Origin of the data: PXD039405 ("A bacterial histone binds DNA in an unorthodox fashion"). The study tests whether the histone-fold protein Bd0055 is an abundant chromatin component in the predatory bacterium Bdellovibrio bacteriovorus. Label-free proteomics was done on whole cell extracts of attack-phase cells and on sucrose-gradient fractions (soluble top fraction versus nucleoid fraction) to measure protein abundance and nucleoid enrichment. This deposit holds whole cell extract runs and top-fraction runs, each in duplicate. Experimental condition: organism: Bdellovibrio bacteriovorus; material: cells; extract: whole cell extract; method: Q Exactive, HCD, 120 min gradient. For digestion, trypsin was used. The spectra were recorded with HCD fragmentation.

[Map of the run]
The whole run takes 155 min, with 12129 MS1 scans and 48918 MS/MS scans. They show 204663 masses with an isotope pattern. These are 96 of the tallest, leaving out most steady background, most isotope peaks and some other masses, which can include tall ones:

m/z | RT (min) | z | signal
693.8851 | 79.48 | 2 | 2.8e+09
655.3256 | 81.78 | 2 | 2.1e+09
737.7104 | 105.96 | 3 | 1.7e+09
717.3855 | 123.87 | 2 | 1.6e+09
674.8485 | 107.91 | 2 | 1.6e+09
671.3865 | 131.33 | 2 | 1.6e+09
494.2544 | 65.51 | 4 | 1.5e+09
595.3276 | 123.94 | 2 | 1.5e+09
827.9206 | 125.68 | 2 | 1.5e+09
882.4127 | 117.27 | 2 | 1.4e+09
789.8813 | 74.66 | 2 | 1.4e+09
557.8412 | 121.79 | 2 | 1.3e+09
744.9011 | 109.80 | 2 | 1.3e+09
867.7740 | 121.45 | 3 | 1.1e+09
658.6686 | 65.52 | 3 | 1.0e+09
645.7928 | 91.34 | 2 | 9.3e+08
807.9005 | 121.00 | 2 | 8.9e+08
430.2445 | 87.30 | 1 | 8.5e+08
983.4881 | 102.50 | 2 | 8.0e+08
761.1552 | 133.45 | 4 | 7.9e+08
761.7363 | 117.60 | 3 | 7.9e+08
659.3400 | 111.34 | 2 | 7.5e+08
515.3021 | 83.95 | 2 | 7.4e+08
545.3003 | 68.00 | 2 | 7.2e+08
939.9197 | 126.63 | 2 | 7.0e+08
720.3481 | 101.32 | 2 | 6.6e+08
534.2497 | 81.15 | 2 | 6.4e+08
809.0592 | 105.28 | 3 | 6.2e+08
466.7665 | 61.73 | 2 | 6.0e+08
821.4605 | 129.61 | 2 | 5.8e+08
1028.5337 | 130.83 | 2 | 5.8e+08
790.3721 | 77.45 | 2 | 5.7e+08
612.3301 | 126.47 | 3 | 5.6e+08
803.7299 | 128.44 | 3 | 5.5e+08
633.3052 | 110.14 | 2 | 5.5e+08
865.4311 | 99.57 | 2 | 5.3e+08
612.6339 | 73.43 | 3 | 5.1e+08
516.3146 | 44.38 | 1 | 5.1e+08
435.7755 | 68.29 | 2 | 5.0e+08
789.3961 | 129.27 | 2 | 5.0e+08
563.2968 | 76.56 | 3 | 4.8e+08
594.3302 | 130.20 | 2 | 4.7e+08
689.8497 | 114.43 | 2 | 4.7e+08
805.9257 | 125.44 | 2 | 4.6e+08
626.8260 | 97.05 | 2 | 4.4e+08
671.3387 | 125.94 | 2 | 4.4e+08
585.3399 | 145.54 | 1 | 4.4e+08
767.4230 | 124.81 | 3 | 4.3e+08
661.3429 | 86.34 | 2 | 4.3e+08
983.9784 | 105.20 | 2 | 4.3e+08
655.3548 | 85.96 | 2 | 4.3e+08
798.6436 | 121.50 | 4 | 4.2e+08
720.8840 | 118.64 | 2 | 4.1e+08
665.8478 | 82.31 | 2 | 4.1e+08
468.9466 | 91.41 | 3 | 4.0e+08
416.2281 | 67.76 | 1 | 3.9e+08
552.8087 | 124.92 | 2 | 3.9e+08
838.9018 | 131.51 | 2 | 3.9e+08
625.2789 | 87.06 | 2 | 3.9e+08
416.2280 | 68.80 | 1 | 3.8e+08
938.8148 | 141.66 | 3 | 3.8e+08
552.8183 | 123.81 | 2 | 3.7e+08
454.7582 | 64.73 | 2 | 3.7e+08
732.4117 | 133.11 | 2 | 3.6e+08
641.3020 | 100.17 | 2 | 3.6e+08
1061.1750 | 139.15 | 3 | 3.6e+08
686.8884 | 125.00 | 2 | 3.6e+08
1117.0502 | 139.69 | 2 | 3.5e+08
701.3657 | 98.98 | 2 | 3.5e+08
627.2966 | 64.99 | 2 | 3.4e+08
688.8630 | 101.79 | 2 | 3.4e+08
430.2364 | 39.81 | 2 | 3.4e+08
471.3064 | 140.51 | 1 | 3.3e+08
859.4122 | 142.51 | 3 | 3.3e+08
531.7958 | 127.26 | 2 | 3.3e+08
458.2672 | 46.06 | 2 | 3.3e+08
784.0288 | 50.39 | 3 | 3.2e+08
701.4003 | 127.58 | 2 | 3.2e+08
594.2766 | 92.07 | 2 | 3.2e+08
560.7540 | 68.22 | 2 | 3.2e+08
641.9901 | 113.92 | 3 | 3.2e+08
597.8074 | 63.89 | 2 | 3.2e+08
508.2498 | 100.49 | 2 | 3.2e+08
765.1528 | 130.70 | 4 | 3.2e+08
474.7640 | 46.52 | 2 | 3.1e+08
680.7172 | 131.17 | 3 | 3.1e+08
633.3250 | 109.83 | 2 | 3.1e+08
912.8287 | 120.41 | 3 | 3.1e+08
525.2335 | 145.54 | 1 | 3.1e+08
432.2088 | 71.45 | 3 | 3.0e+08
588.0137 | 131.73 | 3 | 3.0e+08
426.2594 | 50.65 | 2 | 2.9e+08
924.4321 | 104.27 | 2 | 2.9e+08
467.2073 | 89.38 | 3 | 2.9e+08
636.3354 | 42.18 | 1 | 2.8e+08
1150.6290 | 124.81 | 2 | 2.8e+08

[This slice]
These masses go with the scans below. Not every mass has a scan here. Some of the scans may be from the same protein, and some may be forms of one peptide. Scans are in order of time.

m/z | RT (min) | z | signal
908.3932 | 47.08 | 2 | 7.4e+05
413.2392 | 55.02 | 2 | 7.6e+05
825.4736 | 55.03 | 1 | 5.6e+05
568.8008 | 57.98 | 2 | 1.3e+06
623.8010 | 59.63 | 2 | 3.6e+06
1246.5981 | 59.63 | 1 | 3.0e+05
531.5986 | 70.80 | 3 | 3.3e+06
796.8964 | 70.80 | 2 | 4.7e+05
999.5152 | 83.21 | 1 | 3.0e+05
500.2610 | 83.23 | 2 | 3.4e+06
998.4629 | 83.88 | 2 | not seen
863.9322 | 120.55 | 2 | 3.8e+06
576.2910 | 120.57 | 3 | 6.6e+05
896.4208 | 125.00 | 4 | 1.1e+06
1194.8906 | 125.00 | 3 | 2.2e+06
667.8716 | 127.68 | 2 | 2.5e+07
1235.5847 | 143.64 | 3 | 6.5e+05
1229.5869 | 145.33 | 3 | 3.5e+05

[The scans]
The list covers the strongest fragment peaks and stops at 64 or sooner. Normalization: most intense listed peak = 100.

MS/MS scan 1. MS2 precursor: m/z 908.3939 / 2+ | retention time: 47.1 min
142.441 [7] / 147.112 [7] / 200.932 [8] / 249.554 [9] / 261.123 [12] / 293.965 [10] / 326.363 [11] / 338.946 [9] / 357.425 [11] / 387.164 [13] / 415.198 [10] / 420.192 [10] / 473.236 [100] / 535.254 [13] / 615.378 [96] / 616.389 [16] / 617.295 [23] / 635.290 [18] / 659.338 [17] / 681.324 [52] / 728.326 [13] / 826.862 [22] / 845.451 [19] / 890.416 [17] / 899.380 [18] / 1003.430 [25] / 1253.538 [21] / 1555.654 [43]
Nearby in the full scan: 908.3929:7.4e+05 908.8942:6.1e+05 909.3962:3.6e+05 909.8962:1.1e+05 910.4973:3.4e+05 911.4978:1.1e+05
Fragment ions: 147.112 y1+; 473.236 y4+; 617.295 y6+; 1003.430 y10+; 1253.538 y12+; 1555.654 y16+; 826.862 y17++; 261.123 b2+; 728.326 y7-NH3+; 387.164 b4-H2O+; 899.380 p-H2O++
Possible peptides:
  YPSGSASYNGSQGSPNDK (90%)

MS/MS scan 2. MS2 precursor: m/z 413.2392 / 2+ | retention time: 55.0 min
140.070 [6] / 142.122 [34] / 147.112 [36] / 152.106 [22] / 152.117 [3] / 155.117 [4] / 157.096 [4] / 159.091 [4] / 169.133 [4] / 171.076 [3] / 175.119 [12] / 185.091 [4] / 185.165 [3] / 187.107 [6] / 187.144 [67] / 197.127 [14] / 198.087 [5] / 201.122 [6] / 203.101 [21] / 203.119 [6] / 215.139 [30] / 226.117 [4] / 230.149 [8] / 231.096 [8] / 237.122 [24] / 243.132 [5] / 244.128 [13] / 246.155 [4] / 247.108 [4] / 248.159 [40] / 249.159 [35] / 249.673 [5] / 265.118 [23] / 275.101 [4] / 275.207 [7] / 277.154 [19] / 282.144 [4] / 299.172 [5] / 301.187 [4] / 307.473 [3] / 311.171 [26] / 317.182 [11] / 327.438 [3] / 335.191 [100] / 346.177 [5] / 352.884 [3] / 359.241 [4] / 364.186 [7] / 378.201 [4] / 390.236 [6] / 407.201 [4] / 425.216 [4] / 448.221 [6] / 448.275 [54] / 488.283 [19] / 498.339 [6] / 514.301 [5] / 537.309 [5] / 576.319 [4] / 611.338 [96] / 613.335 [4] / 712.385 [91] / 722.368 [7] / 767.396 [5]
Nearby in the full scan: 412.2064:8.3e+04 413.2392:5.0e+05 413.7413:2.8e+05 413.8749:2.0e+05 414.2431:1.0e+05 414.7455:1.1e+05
Fragment ions: 147.112 y1+; 248.159 y2+; 335.191 y3+; 448.275 y4+; 611.338 y5+; 712.385 y6+; 215.139 b2+; 378.201 b3+; 230.149 y2-H2O+; 317.182 y3-H2O+; 197.127 b2-H2O+; 187.144 a2+; 201.122 int IS; 237.122 int TY-CO; 247.108 int TY-H2O; 249.159 int YI-CO; 265.118 int TY; 277.154 int YI; 346.177 int YIS-H2O; 364.186 int YIS
Possible peptides:
  LTYISTK (99%)

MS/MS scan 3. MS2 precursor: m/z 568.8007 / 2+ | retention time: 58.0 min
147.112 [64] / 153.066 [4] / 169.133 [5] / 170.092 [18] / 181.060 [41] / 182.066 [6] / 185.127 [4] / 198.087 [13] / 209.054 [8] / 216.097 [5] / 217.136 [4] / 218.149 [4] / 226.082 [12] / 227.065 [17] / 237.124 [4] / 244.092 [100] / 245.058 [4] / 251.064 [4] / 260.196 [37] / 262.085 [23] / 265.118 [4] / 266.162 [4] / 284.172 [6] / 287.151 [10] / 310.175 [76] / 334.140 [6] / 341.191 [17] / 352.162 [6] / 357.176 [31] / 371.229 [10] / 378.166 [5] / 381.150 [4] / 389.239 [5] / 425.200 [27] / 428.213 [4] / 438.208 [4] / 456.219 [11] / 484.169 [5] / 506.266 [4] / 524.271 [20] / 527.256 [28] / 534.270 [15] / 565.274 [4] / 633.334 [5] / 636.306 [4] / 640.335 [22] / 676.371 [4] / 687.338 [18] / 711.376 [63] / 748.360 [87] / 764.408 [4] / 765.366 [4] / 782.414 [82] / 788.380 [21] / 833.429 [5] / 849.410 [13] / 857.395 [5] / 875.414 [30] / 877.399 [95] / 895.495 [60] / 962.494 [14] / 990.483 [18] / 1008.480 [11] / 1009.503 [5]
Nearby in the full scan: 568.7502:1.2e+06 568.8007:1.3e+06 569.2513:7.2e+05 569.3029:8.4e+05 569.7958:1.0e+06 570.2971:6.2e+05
Fragment ions: 147.112 y1+; 260.196 y2+; 389.239 y3+; 833.429 y7+; 534.270 b4+; 633.334 b5+; 748.360 b6+; 877.399 b7+; 990.483 b8+; 371.229 y3-H2O+; 287.151 b2-NH3+; 849.410 a7+; 962.494 a8+
Possible peptides:
  FRTEVDELK (99%)
Likely co-fragmented peptide: NM(+15.99)STYVDYK/2 at m/z 568.75, with 262.085 b2+; 310.175 y2+; 425.200 y3+; 524.271 y4+; 788.380 y6+; 875.414 y7+

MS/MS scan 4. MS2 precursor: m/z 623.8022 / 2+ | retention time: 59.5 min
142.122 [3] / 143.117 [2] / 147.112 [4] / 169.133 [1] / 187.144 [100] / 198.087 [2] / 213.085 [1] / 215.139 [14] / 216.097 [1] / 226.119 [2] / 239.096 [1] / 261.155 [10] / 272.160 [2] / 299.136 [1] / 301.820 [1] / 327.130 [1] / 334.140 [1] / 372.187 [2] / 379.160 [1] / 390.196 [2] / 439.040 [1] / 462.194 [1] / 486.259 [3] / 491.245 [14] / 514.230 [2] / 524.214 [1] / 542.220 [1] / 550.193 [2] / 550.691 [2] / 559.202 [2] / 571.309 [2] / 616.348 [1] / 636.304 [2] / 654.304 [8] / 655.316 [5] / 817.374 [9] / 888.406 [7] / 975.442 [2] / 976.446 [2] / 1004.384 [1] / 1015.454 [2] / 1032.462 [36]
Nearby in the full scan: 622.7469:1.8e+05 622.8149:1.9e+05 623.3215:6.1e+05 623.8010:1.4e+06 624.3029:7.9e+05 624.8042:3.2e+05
Fragment ions: 147.112 y1+; 261.155 y2+; 390.196 y3+; 491.245 y4+; 654.304 y5+; 817.374 y6+; 888.406 y7+; 975.442 y8+; 1032.462 y9+; 215.139 b2+; 272.160 b3+; 372.187 y3-H2O+; 636.304 y5-H2O+; 187.144 a2+; 198.087 int GSA-H2O; 216.097 int GSA; 379.160 int GSAY
Possible peptides:
  TIGSAYYTENK (99%)

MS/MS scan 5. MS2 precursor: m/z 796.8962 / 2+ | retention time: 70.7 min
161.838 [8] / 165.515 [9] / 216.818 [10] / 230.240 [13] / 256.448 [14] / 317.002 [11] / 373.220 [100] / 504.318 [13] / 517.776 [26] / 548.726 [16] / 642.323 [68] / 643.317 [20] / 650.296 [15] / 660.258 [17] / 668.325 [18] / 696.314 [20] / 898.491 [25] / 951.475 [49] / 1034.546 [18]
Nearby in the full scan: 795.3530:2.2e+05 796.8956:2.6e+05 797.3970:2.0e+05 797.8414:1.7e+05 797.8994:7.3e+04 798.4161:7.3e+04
Fragment ions: 373.220 y3+; 642.323 y6+; 1034.546 y10+; 517.776 y10++; 696.314 b6+; 951.475 b9+; 668.325 a6+
Possible peptides:
  LMDQAHVGVPGDPTR (90%)

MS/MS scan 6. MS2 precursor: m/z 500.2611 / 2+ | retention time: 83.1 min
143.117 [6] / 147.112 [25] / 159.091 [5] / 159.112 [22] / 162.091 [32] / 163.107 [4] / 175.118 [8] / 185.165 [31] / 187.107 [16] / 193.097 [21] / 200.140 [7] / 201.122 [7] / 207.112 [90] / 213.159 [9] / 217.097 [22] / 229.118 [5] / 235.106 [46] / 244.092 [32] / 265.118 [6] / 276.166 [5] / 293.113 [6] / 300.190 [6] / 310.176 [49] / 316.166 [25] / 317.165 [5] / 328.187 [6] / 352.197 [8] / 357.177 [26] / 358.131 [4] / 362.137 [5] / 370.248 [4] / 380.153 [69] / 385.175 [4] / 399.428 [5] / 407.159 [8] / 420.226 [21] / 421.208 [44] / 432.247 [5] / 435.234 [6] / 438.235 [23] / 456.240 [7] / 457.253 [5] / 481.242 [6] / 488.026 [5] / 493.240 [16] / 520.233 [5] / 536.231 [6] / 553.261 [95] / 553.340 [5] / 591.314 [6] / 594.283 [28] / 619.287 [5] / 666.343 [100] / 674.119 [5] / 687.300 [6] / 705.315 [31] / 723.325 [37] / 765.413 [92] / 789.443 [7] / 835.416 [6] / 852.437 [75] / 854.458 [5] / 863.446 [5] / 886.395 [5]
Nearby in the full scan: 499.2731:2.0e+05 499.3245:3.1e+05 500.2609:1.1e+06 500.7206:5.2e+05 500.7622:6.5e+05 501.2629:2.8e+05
Fragment ions: 147.112 y1+; 310.176 y2+; 438.235 y3+; 553.261 y4+; 666.343 y5+; 765.413 y6+; 852.437 y7+; 235.106 b2+; 420.226 y3-H2O+; 421.208 y3-NH3+; 536.231 y4-NH3+; 835.416 y7-NH3+; 217.097 b2-H2O+; 316.166 b3-H2O+; 207.112 a2+; 159.112 int SV-CO; 185.165 int VI-CO; 187.107 int SV; 201.122 int ID-CO; 213.159 int VI; 229.118 int ID; 244.092 int DQ; 300.190 int SVI; 328.187 int VID; 357.177 int IDQ; 456.240 int VIDQ
Possible peptides:
  FSVIDQYK (99%)

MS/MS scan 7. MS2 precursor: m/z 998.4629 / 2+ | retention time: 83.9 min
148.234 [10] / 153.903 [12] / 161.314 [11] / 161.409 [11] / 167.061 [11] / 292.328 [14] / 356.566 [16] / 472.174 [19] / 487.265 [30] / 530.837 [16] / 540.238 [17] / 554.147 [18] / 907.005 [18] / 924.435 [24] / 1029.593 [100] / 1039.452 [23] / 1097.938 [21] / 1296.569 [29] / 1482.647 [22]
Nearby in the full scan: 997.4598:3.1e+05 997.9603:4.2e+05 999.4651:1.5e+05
Fragment ions: 487.265 y4+; 924.435 y8+; 1039.452 y9+; 1296.569 y11+; 472.174 b5+
Possible peptides:
  GGNQDLLAWDHANDQPSR selected as M+2 (90%)

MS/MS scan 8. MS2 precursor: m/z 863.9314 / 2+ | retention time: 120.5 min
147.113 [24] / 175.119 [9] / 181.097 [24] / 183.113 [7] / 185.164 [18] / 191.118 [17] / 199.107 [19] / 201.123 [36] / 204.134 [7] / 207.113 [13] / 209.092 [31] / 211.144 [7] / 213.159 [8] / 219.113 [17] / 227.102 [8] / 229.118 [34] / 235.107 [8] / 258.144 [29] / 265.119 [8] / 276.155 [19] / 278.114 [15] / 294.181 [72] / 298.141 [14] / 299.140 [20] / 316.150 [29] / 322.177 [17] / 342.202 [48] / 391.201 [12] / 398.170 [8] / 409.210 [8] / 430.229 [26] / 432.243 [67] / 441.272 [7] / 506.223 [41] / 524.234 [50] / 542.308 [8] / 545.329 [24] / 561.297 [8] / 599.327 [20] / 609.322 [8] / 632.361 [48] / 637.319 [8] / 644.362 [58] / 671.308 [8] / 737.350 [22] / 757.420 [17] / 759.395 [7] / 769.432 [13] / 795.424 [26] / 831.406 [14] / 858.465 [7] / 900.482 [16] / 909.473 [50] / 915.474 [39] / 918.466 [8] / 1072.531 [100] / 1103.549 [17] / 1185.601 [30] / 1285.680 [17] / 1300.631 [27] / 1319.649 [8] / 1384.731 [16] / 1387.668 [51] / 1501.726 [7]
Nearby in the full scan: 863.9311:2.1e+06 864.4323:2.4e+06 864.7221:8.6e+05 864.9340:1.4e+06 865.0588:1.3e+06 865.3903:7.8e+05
Fragment ions: 147.113 y1+; 276.155 y2+; 432.243 y4+; 545.329 y5+; 632.361 y6+; 795.424 y7+; 909.473 y8+; 1072.531 y9+; 1185.601 y10+; 1300.631 y11+; 1387.668 y12+; 227.102 b2+; 258.144 y2-H2O+; 209.092 b2-H2O+; 322.177 b3-H2O+; 409.210 b4-H2O+; 524.234 b5-H2O+; 637.319 b6-H2O+; 199.107 a2+; 183.113 int IS-H2O; 201.123 int IS; 211.144 int PI; 229.118 int DI; 278.114 int YN; 298.141 int ISD-H2O; 316.150 int ISD; 506.223 int DIYN
Possible peptides:
  EPISDIYNYSIGVEK (99%)

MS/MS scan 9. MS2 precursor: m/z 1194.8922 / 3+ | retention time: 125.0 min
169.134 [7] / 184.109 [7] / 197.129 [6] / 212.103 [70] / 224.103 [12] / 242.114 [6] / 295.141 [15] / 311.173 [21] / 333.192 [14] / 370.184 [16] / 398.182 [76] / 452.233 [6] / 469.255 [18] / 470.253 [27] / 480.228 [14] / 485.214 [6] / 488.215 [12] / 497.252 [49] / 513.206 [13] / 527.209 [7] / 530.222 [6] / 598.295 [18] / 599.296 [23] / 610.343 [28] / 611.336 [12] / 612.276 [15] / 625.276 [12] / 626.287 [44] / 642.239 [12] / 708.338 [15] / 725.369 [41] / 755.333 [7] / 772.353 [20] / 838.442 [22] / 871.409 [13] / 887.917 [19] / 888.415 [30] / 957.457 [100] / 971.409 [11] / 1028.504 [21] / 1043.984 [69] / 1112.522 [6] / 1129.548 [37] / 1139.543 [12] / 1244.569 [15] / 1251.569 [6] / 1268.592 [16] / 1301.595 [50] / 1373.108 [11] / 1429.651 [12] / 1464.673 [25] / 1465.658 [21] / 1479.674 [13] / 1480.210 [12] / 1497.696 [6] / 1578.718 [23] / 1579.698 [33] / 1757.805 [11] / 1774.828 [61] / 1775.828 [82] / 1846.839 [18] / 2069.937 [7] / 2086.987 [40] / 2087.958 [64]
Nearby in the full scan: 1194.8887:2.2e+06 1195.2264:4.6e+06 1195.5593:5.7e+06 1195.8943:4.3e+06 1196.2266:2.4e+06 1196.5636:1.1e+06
Fragment ions: 333.192 y2+; 470.253 y3+; 599.296 y4+; 957.457 y7+; 1028.504 y8+; 1129.548 y9+; 1244.569 y10+; 1301.595 y11+; 1464.673 y12+; 1578.718 y13+; 1774.828 y15+; 887.917 y15++; 2086.987 y19+; 1043.984 y19++; 1373.108 y26++; 1429.651 y27++; 626.287 b5+; 725.369 b6+; 838.442 b7+; 1268.592 b12+; 1112.522 y9-NH3+; 1757.805 y15-NH3+; 2069.937 y19-NH3+; 708.338 b6-NH3+; 1251.569 b12-NH3+; 1479.674 b14-NH3+; 169.134 int PV-CO; 184.109 int PN-CO; 197.129 int PV; 212.103 int PN; 224.103 int PGS-H2O; 242.114 int PGS; 311.173 int PVN; 398.182 int PNW; 488.215 int PNFE; 497.252 int PNWV; 625.276 int PNFEH; 888.415 y15++ M+1; 1775.828 y15+ M+1
Possible peptides:
  LDPNWVIGSDGNVEPGSAPVNYGDTAPNFEHWK (99%)

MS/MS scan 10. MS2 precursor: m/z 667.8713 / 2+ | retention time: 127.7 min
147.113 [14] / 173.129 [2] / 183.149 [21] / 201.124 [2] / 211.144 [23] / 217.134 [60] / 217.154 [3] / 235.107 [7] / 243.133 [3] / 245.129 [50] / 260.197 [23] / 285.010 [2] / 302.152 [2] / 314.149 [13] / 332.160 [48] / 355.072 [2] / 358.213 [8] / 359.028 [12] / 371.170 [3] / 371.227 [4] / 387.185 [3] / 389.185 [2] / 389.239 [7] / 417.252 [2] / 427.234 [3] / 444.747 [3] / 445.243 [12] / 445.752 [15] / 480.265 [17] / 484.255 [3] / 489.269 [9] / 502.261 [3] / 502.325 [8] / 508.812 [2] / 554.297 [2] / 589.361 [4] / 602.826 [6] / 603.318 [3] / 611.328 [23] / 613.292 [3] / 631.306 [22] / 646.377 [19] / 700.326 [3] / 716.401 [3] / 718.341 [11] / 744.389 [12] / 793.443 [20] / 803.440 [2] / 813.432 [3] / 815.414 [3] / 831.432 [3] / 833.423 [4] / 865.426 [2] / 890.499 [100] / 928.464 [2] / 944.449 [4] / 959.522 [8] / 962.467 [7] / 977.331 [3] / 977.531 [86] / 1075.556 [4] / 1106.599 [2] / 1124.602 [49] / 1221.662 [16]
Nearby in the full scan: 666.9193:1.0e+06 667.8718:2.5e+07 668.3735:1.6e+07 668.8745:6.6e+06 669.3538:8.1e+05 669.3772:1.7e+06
Fragment ions: 147.113 y1+; 260.197 y2+; 389.239 y3+; 502.325 y4+; 589.361 y5+; 646.377 y6+; 793.443 y7+; 890.499 y8+; 445.752 y8++; 977.531 y9+; 489.269 y9++; 1124.602 y10+; 1221.662 y11+; 611.328 y11++; 211.144 b2+; 358.213 b3+; 445.243 b4+; 833.423 b8+; 1075.556 b10+; 371.227 y3-H2O+; 959.522 y9-H2O+; 480.265 y9-H2O++; 1106.599 y10-H2O+; 554.297 y10-NH3++; 602.826 y11-NH3++; 427.234 b4-H2O+; 815.414 b8-H2O+; 183.149 a2+; 417.252 a4+; 173.129 int SL-CO; 201.124 int SL; 217.134 int PF-CO; 235.107 int FS; 243.133 int LE; 245.129 int PF; 302.152 int PFG; 314.149 int PFS-H2O; 332.160 int PFS; 387.185 int GSLE; 389.185 int SPFG; 631.306 int PFGSLE
Possible peptides:
  IPFSPFGSLEIK (99%)

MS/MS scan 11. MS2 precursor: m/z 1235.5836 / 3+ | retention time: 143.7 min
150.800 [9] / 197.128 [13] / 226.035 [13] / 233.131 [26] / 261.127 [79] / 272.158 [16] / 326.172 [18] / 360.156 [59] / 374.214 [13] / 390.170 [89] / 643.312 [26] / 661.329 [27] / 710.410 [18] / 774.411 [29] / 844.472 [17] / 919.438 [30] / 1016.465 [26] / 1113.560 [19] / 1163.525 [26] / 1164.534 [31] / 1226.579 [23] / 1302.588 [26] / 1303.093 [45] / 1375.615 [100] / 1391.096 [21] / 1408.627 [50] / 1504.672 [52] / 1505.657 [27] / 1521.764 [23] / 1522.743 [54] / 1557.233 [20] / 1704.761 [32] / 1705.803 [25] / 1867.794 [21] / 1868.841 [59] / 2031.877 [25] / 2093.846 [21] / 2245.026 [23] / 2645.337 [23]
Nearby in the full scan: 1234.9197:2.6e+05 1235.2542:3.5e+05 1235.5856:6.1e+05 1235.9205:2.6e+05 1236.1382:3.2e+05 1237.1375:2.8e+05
Fragment ions: 1016.465 y7+; 1163.525 y8+; 1375.615 y10+; 1504.672 y11+; 1704.761 y13+; 2245.026 y17+; 1302.588 y20++; 1408.627 y22++; 1557.233 y25++; 261.127 b2+; 390.170 b3+; 661.329 b6+; 774.411 b7+; 197.128 b2-CH4SO+; 326.172 b3-CH4SO+; 643.312 b6-H2O+; 710.410 b7-CH4SO+; 1705.803 b28-NH3++; 233.131 a2+; 360.156 int DPF; 1164.534 y8+ M+1; 1303.093 y20++ M+1
Possible peptides:
  M(+15.99)LELSAILPDPFDLTYYSIEPDFYHNYYTR selected as M+2 (90%)

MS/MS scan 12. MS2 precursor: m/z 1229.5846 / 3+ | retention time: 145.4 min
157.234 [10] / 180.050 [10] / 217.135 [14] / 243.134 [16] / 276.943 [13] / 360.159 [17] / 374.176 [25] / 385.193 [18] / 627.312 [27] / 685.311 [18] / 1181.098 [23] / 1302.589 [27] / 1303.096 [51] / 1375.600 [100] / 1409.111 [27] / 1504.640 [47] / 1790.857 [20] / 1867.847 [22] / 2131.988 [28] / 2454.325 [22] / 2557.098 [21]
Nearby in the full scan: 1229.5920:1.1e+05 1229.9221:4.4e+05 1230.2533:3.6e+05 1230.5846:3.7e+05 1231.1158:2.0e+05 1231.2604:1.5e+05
Fragment ions: 1375.600 y10+; 1504.640 y11+; 1867.847 y14+; 1302.589 y20++; 374.176 b3+; 627.312 b6-H2O+; 217.135 a2+; 243.134 int LE; 1303.096 y20++ M+1
Possible peptides:
  MLELSAILPDPFDLTYYSIEPDFYHNYYTR (60%)

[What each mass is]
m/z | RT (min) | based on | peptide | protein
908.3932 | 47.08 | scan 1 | YPSGSASYNGSQGSPNDK | Putative Flp pilus-assembly TadG-like N-terminal domain-containing protein (Q6MRD9)
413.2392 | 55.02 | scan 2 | LTYISTK | Putative Flp pilus-assembly TadG-like N-terminal domain-containing protein (Q6MRD9)
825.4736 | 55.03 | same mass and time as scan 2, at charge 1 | LTYISTK | Putative Flp pilus-assembly TadG-like N-terminal domain-containing protein (Q6MRD9)
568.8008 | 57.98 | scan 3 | FRTEVDELK | Putative Flp pilus-assembly TadG-like N-terminal domain-containing protein (Q6MRD9)
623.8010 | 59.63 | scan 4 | TIGSAYYTENK | Putative Flp pilus-assembly TadG-like N-terminal domain-containing protein (Q6MRD9)
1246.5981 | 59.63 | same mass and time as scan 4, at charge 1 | TIGSAYYTENK | Putative Flp pilus-assembly TadG-like N-terminal domain-containing protein (Q6MRD9)
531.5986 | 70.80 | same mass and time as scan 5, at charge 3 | LMDQAHVGVPGDPTR | Putative Flp pilus-assembly TadG-like N-terminal domain-containing protein (Q6MRD9)
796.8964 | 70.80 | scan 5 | LMDQAHVGVPGDPTR | Putative Flp pilus-assembly TadG-like N-terminal domain-containing protein (Q6MRD9)
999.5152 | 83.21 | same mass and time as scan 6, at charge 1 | FSVIDQYK | Putative Flp pilus-assembly TadG-like N-terminal domain-containing protein (Q6MRD9)
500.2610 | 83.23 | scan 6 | FSVIDQYK | Putative Flp pilus-assembly TadG-like N-terminal domain-containing protein (Q6MRD9)
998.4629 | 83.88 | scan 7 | GGNQDLLAWDHANDQPSR selected as M+2 | Putative Flp pilus-assembly TadG-like N-terminal domain-containing protein (Q6MRD9)
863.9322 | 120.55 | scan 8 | EPISDIYNYSIGVEK | Putative Flp pilus-assembly TadG-like N-terminal domain-containing protein (Q6MRD9)
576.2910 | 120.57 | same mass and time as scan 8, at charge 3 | EPISDIYNYSIGVEK | Putative Flp pilus-assembly TadG-like N-terminal domain-containing protein (Q6MRD9)
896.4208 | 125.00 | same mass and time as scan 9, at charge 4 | LDPNWVIGSDGNVEPGSAPVNYGDTAPNFEHWK | Putative Flp pilus-assembly TadG-like N-terminal domain-containing protein (Q6MRD9)
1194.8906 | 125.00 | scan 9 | LDPNWVIGSDGNVEPGSAPVNYGDTAPNFEHWK | Putative Flp pilus-assembly TadG-like N-terminal domain-containing protein (Q6MRD9)
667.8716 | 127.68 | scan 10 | IPFSPFGSLEIK | Putative Flp pilus-assembly TadG-like N-terminal domain-containing protein (Q6MRD9)
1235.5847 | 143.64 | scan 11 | M(+15.99)LELSAILPDPFDLTYYSIEPDFYHNYYTR selected as M+2 | Putative Flp pilus-assembly TadG-like N-terminal domain-containing protein (Q6MRD9)
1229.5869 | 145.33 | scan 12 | MLELSAILPDPFDLTYYSIEPDFYHNYYTR (uncertain) | Putative Flp pilus-assembly TadG-like N-terminal domain-containing protein (Q6MRD9), if the peptide is right

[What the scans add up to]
- Scans 1, 2, 3, 4, 5, 6, 7, 8, 9, 10 and 11: 11 peptides of Putative Flp pilus-assembly TadG-like N-terminal domain-containing protein (Bd0148, Q6MRD9). These scans cover residues 339-347, 354-368, 386-397, 417-434, 443-457, 487-519, 529-546, 549-578, 586-596, 618-625 and 643-649 of its 739 residues. Scan 12 may belong here too.